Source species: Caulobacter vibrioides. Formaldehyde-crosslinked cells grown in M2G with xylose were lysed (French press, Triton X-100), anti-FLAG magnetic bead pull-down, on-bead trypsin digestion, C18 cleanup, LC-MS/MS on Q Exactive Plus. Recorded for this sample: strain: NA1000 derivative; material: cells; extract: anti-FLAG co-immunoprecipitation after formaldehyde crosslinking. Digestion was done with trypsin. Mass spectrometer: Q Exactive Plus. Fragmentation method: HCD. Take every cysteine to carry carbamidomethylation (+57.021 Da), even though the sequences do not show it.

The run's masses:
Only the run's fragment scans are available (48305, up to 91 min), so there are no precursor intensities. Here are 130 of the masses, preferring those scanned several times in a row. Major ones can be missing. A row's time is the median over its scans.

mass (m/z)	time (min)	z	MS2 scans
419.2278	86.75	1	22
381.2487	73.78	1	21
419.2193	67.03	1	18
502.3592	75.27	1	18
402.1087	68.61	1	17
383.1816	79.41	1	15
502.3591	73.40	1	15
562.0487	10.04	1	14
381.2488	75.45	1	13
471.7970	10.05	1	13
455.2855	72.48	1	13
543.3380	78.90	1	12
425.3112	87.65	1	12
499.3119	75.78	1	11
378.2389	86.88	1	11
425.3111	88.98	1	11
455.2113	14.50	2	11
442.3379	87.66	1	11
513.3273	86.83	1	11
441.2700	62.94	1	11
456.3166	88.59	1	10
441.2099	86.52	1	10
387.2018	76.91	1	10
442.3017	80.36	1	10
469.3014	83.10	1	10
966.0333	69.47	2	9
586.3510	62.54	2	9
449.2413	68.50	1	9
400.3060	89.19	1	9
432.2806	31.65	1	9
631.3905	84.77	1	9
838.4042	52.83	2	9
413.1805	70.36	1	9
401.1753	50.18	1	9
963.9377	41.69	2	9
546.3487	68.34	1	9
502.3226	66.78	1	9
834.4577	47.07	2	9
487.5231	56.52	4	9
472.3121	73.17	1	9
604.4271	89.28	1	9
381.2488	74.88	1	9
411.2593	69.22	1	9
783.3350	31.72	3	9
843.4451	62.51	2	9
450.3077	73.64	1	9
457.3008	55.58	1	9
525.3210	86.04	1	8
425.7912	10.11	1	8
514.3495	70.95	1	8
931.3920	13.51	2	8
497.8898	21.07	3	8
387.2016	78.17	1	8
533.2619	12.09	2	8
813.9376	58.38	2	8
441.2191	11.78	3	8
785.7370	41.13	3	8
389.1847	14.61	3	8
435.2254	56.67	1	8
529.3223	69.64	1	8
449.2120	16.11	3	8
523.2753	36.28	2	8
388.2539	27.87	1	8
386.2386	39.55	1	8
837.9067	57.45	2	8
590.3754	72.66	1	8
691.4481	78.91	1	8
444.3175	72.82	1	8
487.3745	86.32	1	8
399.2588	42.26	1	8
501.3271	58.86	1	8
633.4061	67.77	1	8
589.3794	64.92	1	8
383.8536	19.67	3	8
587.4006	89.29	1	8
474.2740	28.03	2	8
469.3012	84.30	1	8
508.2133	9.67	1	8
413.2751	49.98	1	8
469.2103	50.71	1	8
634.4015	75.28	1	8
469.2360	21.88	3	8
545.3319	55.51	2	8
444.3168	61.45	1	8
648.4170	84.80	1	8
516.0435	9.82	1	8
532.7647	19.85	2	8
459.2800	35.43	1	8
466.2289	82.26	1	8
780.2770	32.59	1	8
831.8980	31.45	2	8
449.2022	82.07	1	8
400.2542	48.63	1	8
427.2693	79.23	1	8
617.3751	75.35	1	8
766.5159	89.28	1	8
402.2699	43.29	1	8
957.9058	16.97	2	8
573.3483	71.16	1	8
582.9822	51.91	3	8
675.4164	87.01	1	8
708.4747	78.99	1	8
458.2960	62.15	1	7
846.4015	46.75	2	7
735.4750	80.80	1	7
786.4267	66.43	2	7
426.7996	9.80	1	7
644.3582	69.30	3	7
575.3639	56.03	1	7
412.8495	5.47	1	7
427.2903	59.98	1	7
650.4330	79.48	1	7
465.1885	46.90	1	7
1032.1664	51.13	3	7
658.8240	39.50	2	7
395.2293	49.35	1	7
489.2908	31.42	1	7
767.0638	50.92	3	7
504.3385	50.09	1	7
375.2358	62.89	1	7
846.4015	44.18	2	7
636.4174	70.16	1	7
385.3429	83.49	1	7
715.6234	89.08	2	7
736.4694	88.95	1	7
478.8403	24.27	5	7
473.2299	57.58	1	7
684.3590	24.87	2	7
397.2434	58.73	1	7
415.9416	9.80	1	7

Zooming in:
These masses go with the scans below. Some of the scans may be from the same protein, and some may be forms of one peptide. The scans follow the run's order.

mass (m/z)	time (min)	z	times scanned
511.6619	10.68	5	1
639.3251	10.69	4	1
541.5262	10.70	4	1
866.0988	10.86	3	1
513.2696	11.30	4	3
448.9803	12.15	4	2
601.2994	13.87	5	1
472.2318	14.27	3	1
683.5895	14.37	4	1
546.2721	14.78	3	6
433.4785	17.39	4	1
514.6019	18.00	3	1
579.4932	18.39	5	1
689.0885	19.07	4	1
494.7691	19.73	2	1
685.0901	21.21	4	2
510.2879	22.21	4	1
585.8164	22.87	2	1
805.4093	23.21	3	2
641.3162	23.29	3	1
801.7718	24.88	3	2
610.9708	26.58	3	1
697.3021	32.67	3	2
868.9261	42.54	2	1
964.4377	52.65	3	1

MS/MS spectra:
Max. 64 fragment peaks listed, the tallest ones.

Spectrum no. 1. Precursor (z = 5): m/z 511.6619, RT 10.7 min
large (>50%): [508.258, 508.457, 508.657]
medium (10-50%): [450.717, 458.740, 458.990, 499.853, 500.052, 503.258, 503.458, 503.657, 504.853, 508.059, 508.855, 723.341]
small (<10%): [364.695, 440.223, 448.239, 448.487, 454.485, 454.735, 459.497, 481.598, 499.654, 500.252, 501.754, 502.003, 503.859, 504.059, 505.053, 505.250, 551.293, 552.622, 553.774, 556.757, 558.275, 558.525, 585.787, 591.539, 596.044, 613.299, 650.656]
Proposed peptide: APRPEGDRPRGPRPDGDRPQGDR
Confidence in the match: very likely, 90%
Explained peaks:
508.457 precursor-NH3^5 iso1
508.258 precursor-NH3^5
508.657 precursor-NH3^5 iso2
508.059 precursor-H2O^5
450.717 y8^2
508.855 precursor-NH3^5 iso3
723.341 b7
556.757 y10^2
481.598 b13^3
551.293 b5
364.695 y6^2
440.223 b8^2

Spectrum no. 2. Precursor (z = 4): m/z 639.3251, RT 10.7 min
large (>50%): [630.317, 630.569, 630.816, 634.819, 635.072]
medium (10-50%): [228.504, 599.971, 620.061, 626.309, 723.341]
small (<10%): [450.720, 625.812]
Proposed peptide: APRPEGDRPRGPRPDGDRPQGDR
Confidence in the match: toss-up, 60%
Explained peaks:
635.072 precursor-NH3^4
634.819 y11^2
723.341 b7
450.720 y8^2
625.812 y11-H2O^2

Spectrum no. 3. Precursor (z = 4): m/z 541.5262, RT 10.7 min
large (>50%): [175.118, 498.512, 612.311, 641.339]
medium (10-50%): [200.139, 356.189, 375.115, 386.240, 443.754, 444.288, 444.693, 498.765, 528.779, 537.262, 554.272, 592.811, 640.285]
Proposed peptide: GDRPQGDRPQGDRPQQTVR
Confidence in the match: very likely, 90%
Explained peaks:
612.311 y16^3
175.118 y1
641.339 y11^2
498.512 y17^4
554.272 b5
498.765 y17^4 iso1
592.811 y10^2
528.779 y9^2
356.189 y6-NH3^2
537.262 precursor-NH3^4
640.285 b12^2

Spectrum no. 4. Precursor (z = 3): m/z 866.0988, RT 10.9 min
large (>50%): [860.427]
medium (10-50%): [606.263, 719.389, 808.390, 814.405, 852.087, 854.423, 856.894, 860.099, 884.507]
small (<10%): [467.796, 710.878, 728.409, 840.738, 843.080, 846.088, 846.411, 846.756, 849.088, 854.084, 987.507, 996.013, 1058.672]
Proposed peptide: GGYRGDRPQGDRPQGDRPQQTVR
Confidence in the match: toss-up, 60%
Explained peaks:
860.427 precursor-NH3^3
860.099 precursor-H2O^3
719.389 y12^2
606.263 b6
856.894 b16^2
884.507 y7
996.013 y17^2
987.507 y17-NH3^2
710.878 y12-NH3^2
728.409 y6

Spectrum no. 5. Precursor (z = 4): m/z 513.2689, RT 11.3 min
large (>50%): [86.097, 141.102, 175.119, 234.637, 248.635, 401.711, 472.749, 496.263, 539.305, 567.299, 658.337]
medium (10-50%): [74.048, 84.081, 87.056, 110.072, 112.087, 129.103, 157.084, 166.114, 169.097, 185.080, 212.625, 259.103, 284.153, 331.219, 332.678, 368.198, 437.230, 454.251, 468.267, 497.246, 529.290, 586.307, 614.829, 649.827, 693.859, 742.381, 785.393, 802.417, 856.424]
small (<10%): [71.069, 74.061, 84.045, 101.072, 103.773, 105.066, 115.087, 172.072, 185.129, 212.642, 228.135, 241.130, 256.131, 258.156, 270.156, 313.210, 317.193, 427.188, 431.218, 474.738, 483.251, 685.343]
Proposed peptide: TRTHAPASGNLAAPSSAERR
Confidence in the match: near certain, 99%
Explained peaks:
567.299 b5
496.263 b4
401.711 y7^2
472.749 y9^2
86.097 imm L/I
141.102 int(AP-CO)
658.337 y13^2
175.119 y1
248.635 b4^2
539.305 a5
693.859 y14^2
284.153 b5^2
437.230 y8^2
110.072 imm H
169.097 int(AP)
614.829 y12^2
497.246 b10^2
785.393 y7-NH3
742.381 y15^2
87.056 imm N
331.219 y2
802.417 y7
529.290 y10^2
586.307 y11^2
259.103 int(SGN)
649.827 y13-NH3^2
368.198 b7^2
166.114 y2^2
112.087 imm R-NH3
332.678 b6^2
856.424 y8-NH3
468.267 a4
172.072 int(GN)
228.135 int(NL)
84.045 imm E-H2O
685.343 y14-NH3^2
74.061 a1
256.131 int(PAS)
241.130 b2-NH3
185.129 int(LA)
431.218 b9-H2O^2
313.210 y2-H2O
258.156 b2

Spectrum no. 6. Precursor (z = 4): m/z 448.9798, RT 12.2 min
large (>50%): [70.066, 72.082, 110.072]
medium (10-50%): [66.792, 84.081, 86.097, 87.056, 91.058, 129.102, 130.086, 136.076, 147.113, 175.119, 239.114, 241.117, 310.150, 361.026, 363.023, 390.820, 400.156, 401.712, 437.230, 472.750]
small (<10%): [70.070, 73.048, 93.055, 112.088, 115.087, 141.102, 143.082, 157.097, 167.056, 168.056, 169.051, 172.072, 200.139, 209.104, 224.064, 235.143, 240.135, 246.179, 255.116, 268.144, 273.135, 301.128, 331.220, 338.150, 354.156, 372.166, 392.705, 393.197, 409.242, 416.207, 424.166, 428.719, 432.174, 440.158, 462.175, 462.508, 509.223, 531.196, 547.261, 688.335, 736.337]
Relative to scan 5, this peptide measures about 257.16 Da lighter. Recurring here: scan 5's y1, y2, y7^2, y8^2 and y9^2. Shifted by that mass: scan 5's b4 to 239.114 (b2 here), b5 to 310.150 (b3 here).
Proposed peptide: THAPASGNLAAPSSAERR
Confidence in the match: very likely, 90%
Explained peaks:
110.072 imm H
70.066 imm P
86.097 imm L/I
401.712 y7^2
472.750 y9^2
437.230 y8^2
175.119 y1
310.150 b3
87.056 imm N
239.114 b2
736.337 b8
172.072 int(GN)
143.082 int(AA)
240.135 int(APA)
115.087 int(AA-CO)
393.197 y7-NH3^2
331.220 y2
268.144 y7^3
392.705 y7-H2O^2
688.335 y6-NH3
112.088 imm R-NH3
428.719 y8-NH3^2
547.261 b6-H2O
416.207 b9-H2O^2
209.104 int(HA)

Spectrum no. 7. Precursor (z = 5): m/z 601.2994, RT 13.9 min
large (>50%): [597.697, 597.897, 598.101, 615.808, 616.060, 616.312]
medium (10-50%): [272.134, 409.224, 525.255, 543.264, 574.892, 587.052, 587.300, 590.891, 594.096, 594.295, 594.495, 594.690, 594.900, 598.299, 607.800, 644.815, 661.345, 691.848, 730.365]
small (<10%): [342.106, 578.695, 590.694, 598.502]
Proposed peptide: DRRDDRPSTTTYRPAPQGDRPFNQR
Confidence in the match: very likely, 90%
Explained peaks:
598.101 precursor-NH3^5 iso1
597.697 precursor-H2O^5
597.897 precursor-NH3^5
598.299 precursor-NH3^5 iso2
691.848 y12^2
607.800 y10^2
272.134 b2
543.264 b4
730.365 y19^3
409.224 y6^2
525.255 b4-H2O
661.345 y5
598.502 precursor-NH3^5 iso3

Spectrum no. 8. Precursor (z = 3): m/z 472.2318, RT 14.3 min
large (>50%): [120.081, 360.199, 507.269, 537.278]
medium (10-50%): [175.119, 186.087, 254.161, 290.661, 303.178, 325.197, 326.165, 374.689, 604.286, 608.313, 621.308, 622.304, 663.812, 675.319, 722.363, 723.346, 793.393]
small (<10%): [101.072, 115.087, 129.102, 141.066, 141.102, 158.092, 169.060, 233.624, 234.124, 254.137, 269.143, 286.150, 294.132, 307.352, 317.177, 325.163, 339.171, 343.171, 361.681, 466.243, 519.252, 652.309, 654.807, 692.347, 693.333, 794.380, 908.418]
Proposed peptide: APRPDAN(deam)ANFGQR
Confidence in the match: likely, 75%
Close rivals: APRPDANAN(deam)FGQR, long shot, 15%
Localization is not certain.
Explained peaks, taking the likeliest candidate:
360.199 y3
507.269 y4
120.081 imm F
537.278 b5
175.119 y1
621.308 y5
723.346 b7
608.313 b6
604.286 y5-NH3
675.319 y6-NH3
186.087 int(AN)
303.178 y2
254.161 int(PR)
325.197 b3
663.812 y12-NH3^2
692.347 y6
794.380 b8
908.418 b9
466.243 int(PRPD)
286.150 y2-NH3
141.102 a2
158.092 y1-NH3
269.143 b5^2
101.072 imm Q
652.309 int(PRPDAN(deam))
254.137 y4^2
343.171 y3-NH3

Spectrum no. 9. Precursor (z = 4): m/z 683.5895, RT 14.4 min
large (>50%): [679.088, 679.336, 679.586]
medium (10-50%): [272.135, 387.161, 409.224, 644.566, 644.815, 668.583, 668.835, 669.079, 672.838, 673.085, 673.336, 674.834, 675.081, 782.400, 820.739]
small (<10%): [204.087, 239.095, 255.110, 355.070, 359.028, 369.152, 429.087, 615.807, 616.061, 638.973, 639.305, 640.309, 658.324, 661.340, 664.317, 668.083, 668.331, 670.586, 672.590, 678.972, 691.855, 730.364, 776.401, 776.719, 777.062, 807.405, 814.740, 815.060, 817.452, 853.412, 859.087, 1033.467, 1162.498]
Relative to scan 7, this peptide measures about 271.13 Da lighter. Shared peaks include scan 7's y5, y6^2, y12^2 and y19^3. Shifted by that mass: that scan's b4 to 272.135 (b2 here).
Proposed peptide: RDDRPSTTTYRPAPQGDRPFNQR
Confidence in the match: very likely, 90%
Explained peaks:
679.336 precursor-NH3^4
679.586 precursor-NH3^4 iso1
679.088 precursor-H2O^4
272.135 b2
644.566 y22^4
782.400 y20^3
644.815 y22^4 iso1
387.161 b3
820.739 y21^3
409.224 y6^2
640.309 b5
661.340 y5
730.364 y19^3
639.305 b17^3 iso1
369.152 b3-H2O
615.807 y21^4
691.855 y12^2
638.973 b17^3
859.087 y22^3
616.061 y21^4 iso1
255.110 b2-NH3

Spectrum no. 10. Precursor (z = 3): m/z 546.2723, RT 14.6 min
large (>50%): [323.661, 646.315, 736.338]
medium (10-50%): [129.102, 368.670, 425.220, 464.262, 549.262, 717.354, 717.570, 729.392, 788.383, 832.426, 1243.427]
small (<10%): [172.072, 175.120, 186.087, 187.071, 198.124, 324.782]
Compared with scan 6, this peptide measures about 156.10 Da lighter. Recurring here: that scan's b8 and y1. Moved by the same mass, divided by the ion's charge: scan 6's y7^2 to 323.661 (y6^2 here).
Proposed peptide: THAPASGNLAAPSSAER
Confidence in the match: very likely, 90%
Explained peaks:
646.315 y6
736.338 b8
323.661 y6^2
717.354 y7
788.383 y8
549.262 y5
425.220 b9^2
368.670 b8^2
175.120 y1
172.072 int(GN)

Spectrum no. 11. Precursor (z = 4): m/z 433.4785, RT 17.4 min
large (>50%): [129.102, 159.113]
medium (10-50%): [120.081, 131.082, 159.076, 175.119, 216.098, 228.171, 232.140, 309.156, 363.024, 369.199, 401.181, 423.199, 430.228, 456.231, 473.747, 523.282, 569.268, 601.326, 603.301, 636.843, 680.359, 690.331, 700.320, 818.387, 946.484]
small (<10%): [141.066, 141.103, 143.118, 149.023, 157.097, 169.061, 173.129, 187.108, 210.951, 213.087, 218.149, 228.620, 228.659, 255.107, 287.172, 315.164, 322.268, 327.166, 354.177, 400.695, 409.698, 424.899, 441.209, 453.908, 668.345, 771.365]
Proposed peptide: QGSVSAGVVKQSFSHGR
Confidence in the match: near certain, 99%
Explained peaks:
129.102 int(GV-CO)
159.113 int(SV-CO)
456.231 y4
818.387 y7
131.082 int(SA-CO)
473.747 y8^2
601.326 y11^2
690.331 y6
523.282 y9^2
120.081 imm F
159.076 int(SA)
569.268 b7-H2O
680.359 y13^2
216.098 int(QS)
228.171 int(VK)
603.301 y5
232.140 y2
369.199 y3
946.484 y8
401.181 y7-NH3^2
175.119 y1
636.843 y12^2
424.899 y12^3
354.177 b4-H2O
453.908 y13^3
409.698 y7^2
187.108 int(SV)
228.620 y4^2
169.061 b2-NH3
141.066 int(SA-H2O)
400.695 y7-H2O^2
441.209 b5-H2O
255.107 b3-H2O
157.097 int(GV)
315.164 int(VSAG)

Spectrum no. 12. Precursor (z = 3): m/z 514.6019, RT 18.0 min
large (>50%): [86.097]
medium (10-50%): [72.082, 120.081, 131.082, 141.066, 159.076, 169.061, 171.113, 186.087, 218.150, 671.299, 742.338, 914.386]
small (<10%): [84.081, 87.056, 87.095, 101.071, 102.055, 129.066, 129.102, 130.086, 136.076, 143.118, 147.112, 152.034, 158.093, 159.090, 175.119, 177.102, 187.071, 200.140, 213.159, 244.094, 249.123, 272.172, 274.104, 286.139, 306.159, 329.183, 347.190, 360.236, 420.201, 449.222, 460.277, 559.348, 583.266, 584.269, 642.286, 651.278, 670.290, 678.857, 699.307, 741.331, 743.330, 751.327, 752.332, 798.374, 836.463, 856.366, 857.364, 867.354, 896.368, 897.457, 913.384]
Proposed peptide: ANPDRSADGVVIEAK
Confidence in the match: very likely, 90%
Explained peaks:
86.097 imm L/I
72.082 imm V
131.082 int(SA-CO)
141.066 int(SA-H2O)
218.150 y2
159.076 int(SA)
169.061 b2-NH3
186.087 b2
129.102 y1-H2O
147.112 y1
329.183 y3-H2O
130.086 y1-NH3
87.056 imm N
678.857 y13^2
84.081 imm K-NH3
460.277 y4
158.093 a2
347.190 y3
559.348 y5
642.286 int(PDRSAD)
102.055 imm E
187.071 int(AD)
213.159 int(VI)
200.140 y2-H2O
867.354 b9-NH3
274.104 int(SAD)
244.094 int(ADG)
Probable second peptide in the scan: LGDASYNMR, charge 2, m/z 513.73; its peaks: b2 171.113, y1 175.119, b3 286.139, y2 306.159, y3 420.201, y4 583.266, y6 741.331, y7 856.366, y8 913.384

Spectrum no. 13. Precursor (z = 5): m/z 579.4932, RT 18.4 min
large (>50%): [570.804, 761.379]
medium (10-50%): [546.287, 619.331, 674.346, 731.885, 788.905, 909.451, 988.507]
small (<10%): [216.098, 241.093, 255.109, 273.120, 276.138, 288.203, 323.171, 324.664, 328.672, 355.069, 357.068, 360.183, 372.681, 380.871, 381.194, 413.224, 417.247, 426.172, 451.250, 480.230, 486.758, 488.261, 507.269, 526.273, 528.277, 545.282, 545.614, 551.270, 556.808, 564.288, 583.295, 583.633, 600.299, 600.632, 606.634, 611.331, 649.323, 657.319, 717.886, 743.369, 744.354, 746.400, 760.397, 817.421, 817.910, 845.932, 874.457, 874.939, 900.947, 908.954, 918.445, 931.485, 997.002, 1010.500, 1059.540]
Proposed peptide: RHGEAPAPRPAPPQGGGGGSAGGLSQEELR
Confidence in the match: near certain, 99%
Explained peaks:
570.804 b11^2
761.379 y6
731.885 b14^2
546.287 y4
674.346 y5
988.507 y9
788.905 b16^2
909.451 b20-NH3^2
619.331 b12^2
817.421 b17^2
288.203 y2
1010.500 b23^2
760.397 b15^2
657.319 y5-NH3
381.194 y6^2
908.954 b20-H2O^2
507.269 b15^3
486.758 b9^2
417.247 y3
551.270 b5
874.457 y7
931.485 y8
216.098 int(SQ)
488.261 b14^3
845.932 b18^2
413.224 b12^3
276.138 b5^2
380.871 b11^3
372.681 y6-NH3^2
360.183 b7^2
324.664 b6^2
1059.540 y10
545.614 b17^3 iso1
526.273 b16^3
743.369 y6-H2O
583.633 b19^3 iso1
480.230 b4
323.171 int(PPQ)
564.288 b18^3
545.282 b17^3
328.672 y5-H2O^2
744.354 y6-NH3
583.295 b19^3
273.120 int(GGSA)
528.277 y4-H2O

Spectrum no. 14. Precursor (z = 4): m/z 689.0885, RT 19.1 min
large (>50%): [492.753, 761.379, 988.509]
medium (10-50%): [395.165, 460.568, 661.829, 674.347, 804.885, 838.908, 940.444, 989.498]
Proposed peptide: HGEAPAPRPAPP(ox)QGGGGGSAGGLSQEELR
Confidence in the match: long shot, 15%
Close rivals: HGEAPAPRPAP(ox)PQGGGGGSAGGLSQEELR, long shot, 15%
Localization is not certain.
Explained peaks, taking the likeliest candidate:
761.379 y6
988.509 y9
492.753 b10^2
661.829 b13^2
674.347 y5
395.165 b4
838.908 b19-H2O^2
940.444 b22^2
460.568 b14^3

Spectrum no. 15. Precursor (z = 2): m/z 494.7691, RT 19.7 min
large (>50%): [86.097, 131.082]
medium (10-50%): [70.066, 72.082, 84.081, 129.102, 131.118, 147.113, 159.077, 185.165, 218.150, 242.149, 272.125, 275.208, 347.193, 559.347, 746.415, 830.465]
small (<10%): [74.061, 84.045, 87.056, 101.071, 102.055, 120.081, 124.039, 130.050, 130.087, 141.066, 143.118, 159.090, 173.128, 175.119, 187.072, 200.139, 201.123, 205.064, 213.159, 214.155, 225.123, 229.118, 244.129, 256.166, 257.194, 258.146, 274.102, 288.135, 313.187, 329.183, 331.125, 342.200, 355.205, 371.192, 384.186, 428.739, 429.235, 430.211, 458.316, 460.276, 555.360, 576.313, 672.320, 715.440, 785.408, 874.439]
Relative to scan 12, the neutral mass is about 553.26 Da lighter. Shared peaks include scan 12's y1, y2, y3, y4 and y5.
Proposed peptide: SADGVVIEAK
Confidence in the match: near certain, 99%
Explained peaks:
86.097 imm L/I
131.082 a2
159.077 b2
129.102 y1-H2O
72.082 imm V
218.150 y2
84.081 imm K-NH3
147.113 y1
272.125 int(DGV)
559.347 y5
830.465 y8
347.193 y3
185.165 int(VI-CO)
329.183 y3-H2O
201.123 y2-NH3
102.055 imm E
84.045 imm E-H2O
460.276 y4
371.192 int(DGVV)
274.102 b3
715.440 y7
256.166 int(GVV)
213.159 int(VI)
130.087 y1-NH3
342.200 int(VIE)
141.066 b2-H2O
331.125 b4
200.139 y2-H2O
187.072 int(AD)

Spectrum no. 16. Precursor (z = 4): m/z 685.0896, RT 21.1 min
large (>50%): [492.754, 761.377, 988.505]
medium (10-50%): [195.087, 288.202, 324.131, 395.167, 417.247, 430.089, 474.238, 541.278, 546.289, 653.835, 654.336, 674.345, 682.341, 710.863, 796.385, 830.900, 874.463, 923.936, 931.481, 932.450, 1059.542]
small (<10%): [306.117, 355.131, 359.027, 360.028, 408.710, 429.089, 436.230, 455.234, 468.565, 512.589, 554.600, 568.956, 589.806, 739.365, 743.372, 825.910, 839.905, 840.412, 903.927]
Compared with scan 13, the neutral mass is about 156.10 Da lighter. Shared peaks include that scan's y3, y4, y5, y6, y7, y8, y9 and y10. Moved by the same mass, divided by the ion's charge: scan 13's b4 to 324.131 (b3 here), b5 to 395.167 (b4 here), b9^2 to 408.710 (b8^2 here), b11^2 to 492.754 (b10^2 here), b12^2 to 541.278 (b11^2 here).
Proposed peptide: HGEAPAPRPAPPQGGGGGSAGGLSQEELR
Confidence in the match: near certain, 99%
Explained peaks:
761.377 y6
988.505 y9
492.754 b10^2
932.450 b22^2
654.336 b13^2 iso1
653.835 b13^2
546.289 y4
674.345 y5
931.481 y8
830.900 b19-H2O^2
1059.542 y10
541.278 b11^2
796.385 b18^2
682.341 b14^2
195.087 b2
395.167 b4
474.238 b15^3
288.202 y2
874.463 y7
923.936 b22-NH3^2
417.247 y3
324.131 b3
710.863 b15^2
840.412 b19^2 iso1
839.905 b19^2
455.234 b14^3
306.117 b3-H2O
739.365 b16^2
743.372 y6-H2O
903.927 b21^2
436.230 b13^3
408.710 b8^2
589.806 b12^2

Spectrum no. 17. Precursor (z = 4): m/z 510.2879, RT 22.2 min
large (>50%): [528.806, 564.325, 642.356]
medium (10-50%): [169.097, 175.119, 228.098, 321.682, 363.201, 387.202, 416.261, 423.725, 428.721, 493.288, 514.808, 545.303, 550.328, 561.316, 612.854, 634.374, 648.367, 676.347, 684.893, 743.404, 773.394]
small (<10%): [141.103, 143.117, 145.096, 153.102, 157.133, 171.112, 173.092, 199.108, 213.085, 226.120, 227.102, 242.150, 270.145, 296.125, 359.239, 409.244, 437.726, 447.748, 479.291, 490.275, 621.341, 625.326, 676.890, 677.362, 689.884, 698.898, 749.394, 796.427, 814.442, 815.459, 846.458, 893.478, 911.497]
Proposed peptide: PRGPRPGVPAAAPATPEIQR
Confidence in the match: near certain, 99%
Explained peaks:
564.325 b12^2
642.356 y5
528.806 b11^2
321.682 y5^2
648.367 b14^2
416.261 y3
493.288 b10^2
175.119 y1
169.097 int(PA)
743.404 y6
545.303 y4
363.201 y6-H2O^2
612.854 b13^2
814.442 y7
227.102 int(PE)
689.884 b15-H2O^2
270.145 int(PAT)
199.108 int(TP)
141.103 int(PA-CO)
242.150 int(IQ)
893.478 y8-H2O
911.497 y8
409.244 b8^2
796.427 y7-H2O
173.092 int(AT)
625.326 y5-NH3
171.112 int(TP-CO)
698.898 b15^2
145.096 int(AT-CO)

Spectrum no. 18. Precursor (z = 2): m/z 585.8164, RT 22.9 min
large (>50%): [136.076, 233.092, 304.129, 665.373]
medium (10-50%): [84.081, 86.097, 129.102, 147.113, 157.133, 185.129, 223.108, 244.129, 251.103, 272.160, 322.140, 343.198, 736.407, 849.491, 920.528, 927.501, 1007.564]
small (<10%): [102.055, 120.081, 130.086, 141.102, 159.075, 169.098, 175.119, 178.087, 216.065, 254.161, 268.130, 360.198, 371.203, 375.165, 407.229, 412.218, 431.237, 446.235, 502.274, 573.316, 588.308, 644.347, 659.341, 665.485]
Proposed peptide: YSALAPRPAPGA
Confidence in the match: near certain, 99%
Explained peaks:
665.373 y7
136.076 imm Y
233.092 b2-H2O
304.129 b3-H2O
736.407 y8
86.097 imm L/I
223.108 a2
920.528 y10
849.491 y9
244.129 y3
322.140 b3
251.103 b2
1007.564 y11
272.160 int(SAL)
157.133 int(AL-CO)
185.129 int(AL)
343.198 int(SALA)
927.501 b9
169.098 int(AP)
141.102 int(AP-CO)
254.161 int(PR)
360.198 y8-NH3^2
371.203 b7-H2O^2
159.075 int(SA)
412.218 y5

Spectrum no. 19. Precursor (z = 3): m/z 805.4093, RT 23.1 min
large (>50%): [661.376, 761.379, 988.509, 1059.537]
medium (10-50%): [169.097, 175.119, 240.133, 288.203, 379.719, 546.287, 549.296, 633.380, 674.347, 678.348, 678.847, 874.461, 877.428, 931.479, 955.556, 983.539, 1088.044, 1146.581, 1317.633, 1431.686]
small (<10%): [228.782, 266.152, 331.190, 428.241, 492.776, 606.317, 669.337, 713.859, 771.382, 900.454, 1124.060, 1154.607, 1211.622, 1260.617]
Against scan 16, the neutral mass is about 323.12 Da lighter. The peaks in common include scan 16's y2, y4, y5, y6, y7, y8, y9 and y10. Moved by the same mass, divided by the ion's charge: scan 16's b10^2 to 331.190 (b7^2 here), b11^2 to 379.719 (b8^2 here), b12^2 to 428.241 (b9^2 here), b15^2 to 549.296 (b12^2 here), b19^2 to 678.348 (b16^2 here).
Proposed peptide: APAPRPAPPQGGGGGSAGGLSQEELR
Confidence in the match: near certain, 99%
Explained peaks:
988.509 y9
661.376 b7
761.379 y6
1059.537 y10
931.479 y8
379.719 b8^2
169.097 b2
1431.686 y16
877.428 y19^2
983.539 b10
288.203 y2
633.380 a7
546.287 y4
1146.581 y11
674.347 y5
678.348 b16^2
175.119 y1
549.296 b12^2
1088.044 y23^2
874.461 y7
1317.633 y14
240.133 b3
669.337 b16-H2O^2
771.382 y17-H2O^2
1154.607 b13
1211.622 b14
713.859 b17^2
1260.617 y13
266.152 int(PAP)
606.317 b14^2
428.241 b9^2
331.190 b7^2

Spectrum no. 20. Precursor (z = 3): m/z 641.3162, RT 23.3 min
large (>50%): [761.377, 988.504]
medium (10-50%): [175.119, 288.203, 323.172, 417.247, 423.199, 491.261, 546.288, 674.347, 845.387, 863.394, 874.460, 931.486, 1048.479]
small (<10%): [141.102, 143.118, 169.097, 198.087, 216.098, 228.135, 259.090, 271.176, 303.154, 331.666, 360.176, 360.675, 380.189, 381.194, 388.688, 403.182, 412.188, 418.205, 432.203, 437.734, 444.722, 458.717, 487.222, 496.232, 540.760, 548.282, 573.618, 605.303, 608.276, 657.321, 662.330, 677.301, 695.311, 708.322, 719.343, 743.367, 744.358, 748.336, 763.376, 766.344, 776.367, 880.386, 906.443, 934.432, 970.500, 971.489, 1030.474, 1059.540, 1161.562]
Against scan 19, this peptide measures about 492.28 Da lighter. Shared peaks include scan 19's y2, y4, y5, y6, y7, y8, y9 and y10. Moved by the same mass: scan 19's b7 to 169.097 (b2 here), b10 to 491.261 (b5 here), b13 to 662.330 (b8 here), b14 to 719.343 (b9 here).
Proposed peptide: PAPPQGGGGGSAGGLSQEELR
Confidence in the match: near certain, 99%
Explained peaks:
761.377 y6
988.504 y9
546.288 y4
674.347 y5
1048.479 b14
288.203 y2
931.486 y8
175.119 y1
491.261 b5
845.387 b11-H2O
323.172 int(PPQ)
874.460 y7
863.394 b11
417.247 y3
216.098 int(SQ)
776.367 b10
169.097 b2
1059.540 y10
381.194 y6^2
657.321 y5-NH3
1030.474 b14-H2O
141.102 a2
934.432 b12
271.176 y2-NH3
719.343 b9
605.303 b7
1161.562 b15
548.282 b6
744.358 y6-NH3
228.135 int(GGL)
743.367 y6-H2O
906.443 a12
437.734 y7^2
198.087 int(SQ-H2O)
970.500 y9-H2O
662.330 b8

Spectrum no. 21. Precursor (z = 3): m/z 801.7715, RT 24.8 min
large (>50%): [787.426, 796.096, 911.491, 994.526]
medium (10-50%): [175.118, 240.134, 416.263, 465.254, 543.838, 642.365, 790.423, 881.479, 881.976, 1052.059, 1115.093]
Against scan 17, this peptide measures about 365.17 Da heavier. Recurring here: scan 17's y1, y3, y5 and y8. Shifted by that mass, divided by the ion's charge: scan 17's b15^2 to 881.479 (b20^2 here).
Proposed peptide: GPGGPPRGPRPGVPAAAPATPEIQR
Confidence in the match: toss-up, 60%
Explained peaks:
796.096 precursor-NH3^3
994.526 b22^2
911.491 y8
1115.093 b24^2
881.976 b20^2 iso1
175.118 y1
416.263 y3
465.254 b10^2
881.479 b20^2
642.365 y5
240.134 int(PAA)

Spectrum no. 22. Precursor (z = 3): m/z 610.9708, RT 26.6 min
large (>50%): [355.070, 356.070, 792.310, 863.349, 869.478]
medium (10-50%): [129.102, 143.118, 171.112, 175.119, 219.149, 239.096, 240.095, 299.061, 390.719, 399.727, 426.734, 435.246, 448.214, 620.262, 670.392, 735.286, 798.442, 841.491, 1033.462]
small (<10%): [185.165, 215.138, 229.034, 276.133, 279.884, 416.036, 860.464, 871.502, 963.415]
Proposed peptide: EGRLTIQAVAGDGDSADR
Confidence in the match: near certain, 99%
Explained peaks:
863.349 y9
792.310 y8
869.478 b8
620.262 y6
175.119 y1
448.214 y4
435.246 b8^2
798.442 b7
841.491 a8
171.112 int(AV)
143.118 int(AV-CO)
399.727 b7^2
670.392 b6
1033.462 y11
735.286 y7
390.719 b7-H2O^2
426.734 b8-NH3^2
215.138 int(LT)

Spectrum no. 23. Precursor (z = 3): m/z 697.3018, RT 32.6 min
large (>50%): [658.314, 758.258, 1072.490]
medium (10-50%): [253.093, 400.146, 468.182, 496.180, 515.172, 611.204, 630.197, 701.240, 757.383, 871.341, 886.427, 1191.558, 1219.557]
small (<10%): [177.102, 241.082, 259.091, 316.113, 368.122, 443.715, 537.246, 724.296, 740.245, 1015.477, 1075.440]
Proposed peptide: RVSEADVEEGFIGADDHDE
Confidence in the match: near certain, 99%
Explained peaks:
758.258 y7
1072.490 b10
658.314 b6
886.427 b8
757.383 b7
1219.557 b11
871.341 y8
400.146 y3
1191.558 a11
253.093 int(DH)
515.172 y4
701.240 y6
630.197 y5
443.715 b8^2
1015.477 b9
259.091 int(EE)
241.082 int(EE-H2O)
1075.440 y10
740.245 y7-H2O
368.122 int(DDH)
316.113 int(EAD)

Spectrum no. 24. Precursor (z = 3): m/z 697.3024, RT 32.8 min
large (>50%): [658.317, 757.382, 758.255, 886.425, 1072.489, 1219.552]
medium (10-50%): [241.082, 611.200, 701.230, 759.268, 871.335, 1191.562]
The same precursor as scan 23 and at about the same time. The peaks in common include scan 23's b6, b7, b8, b10, b11, y6, y7 and y8.
Proposed peptide: RVSEADVEEGFIGADDHDE
Confidence in the match: very likely, 90%
Explained peaks:
758.255 y7
1072.489 b10
658.317 b6
757.382 b7
886.425 b8
1219.552 b11
871.335 y8
701.230 y6
1191.562 a11

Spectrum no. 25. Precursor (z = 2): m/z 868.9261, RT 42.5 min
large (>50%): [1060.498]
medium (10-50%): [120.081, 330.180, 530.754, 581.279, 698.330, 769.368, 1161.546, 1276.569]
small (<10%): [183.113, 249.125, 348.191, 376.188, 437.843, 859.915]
Proposed peptide: VTFLDTPGHAAFSSMR
Confidence in the match: very likely, 90%
Explained peaks:
1060.498 y10
330.180 b3-H2O
120.081 imm F
769.368 y7
1276.569 y12
1161.546 y11
530.754 y10^2
581.279 y11^2
698.330 y6
859.915 precursor-H2O^2
249.125 int(TF)
376.188 int(FLD)
183.113 b2-H2O
348.191 b3

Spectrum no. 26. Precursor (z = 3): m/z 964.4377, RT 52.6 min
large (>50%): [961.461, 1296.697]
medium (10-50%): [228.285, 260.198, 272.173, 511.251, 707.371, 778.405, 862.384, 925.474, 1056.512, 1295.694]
Proposed peptide: FKDEVNEVPVGQECGM(ox)MFAGFQDIK
Confidence in the match: very likely, 85%
Explained peaks:
961.461 b8
778.405 y7
862.384 b7
707.371 y6
260.198 y2
1056.512 y9
925.474 y8
511.251 int(PVGQE)

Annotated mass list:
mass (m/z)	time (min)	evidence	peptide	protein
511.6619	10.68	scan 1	APRPEGDRPRGPRPDGDRPQGDR	infB
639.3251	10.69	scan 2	APRPEGDRPRGPRPDGDRPQGDR (uncertain)	infB, if the peptide is right
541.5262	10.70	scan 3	GDRPQGDRPQGDRPQQTVR	infB
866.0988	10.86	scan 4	GGYRGDRPQGDRPQGDRPQQTVR (uncertain)	infB, if the peptide is right
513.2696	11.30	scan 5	TRTHAPASGNLAAPSSAERR	infB
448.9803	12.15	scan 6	THAPASGNLAAPSSAERR	infB
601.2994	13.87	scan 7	DRRDDRPSTTTYRPAPQGDRPFNQR	infB
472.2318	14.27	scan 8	APRPDAN(deam)ANFGQR (site uncertain)	infB
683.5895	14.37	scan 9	RDDRPSTTTYRPAPQGDRPFNQR	infB
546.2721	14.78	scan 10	THAPASGNLAAPSSAER	infB
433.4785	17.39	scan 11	QGSVSAGVVKQSFSHGR	infB
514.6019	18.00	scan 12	ANPDRSADGVVIEAK	infB
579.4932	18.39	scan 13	RHGEAPAPRPAPPQGGGGGSAGGLSQEELR	infB
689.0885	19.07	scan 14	HGEAPAPRPAPP(ox)QGGGGGSAGGLSQEELR (only a guess)	infB, if the peptide is right
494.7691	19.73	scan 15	SADGVVIEAK	infB
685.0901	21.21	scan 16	HGEAPAPRPAPPQGGGGGSAGGLSQEELR	infB
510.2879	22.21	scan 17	PRGPRPGVPAAAPATPEIQR	infB
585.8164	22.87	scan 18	YSALAPRPAPGA	infB
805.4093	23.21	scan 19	APAPRPAPPQGGGGGSAGGLSQEELR	infB
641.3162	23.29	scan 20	PAPPQGGGGGSAGGLSQEELR	infB
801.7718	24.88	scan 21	GPGGPPRGPRPGVPAAAPATPEIQR (uncertain)	infB, if the peptide is right
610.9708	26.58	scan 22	EGRLTIQAVAGDGDSADR	infB
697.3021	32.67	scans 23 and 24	RVSEADVEEGFIGADDHDE	infB
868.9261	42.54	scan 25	VTFLDTPGHAAFSSMR	infB
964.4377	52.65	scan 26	FKDEVNEVPVGQECGM(ox)MFAGFQDIK	infB

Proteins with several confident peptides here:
- Scans 1, 3, 5, 6, 7, 8, 9, 10, 11, 12, 13, 15, 16, 17, 18, 19, 20, 22, 23, 24, 25 and 26: 21 peptides of Translation initiation factor IF-2 (infB, Q9AC25). These scans cover residues 22-38, 49-97, 212-272, 277-307, 314-333, 377-394, 483-501, 557-572, 676-690 and 967-991 of its 1009 residues. Scans 2, 4, 14 and 21 may belong here too.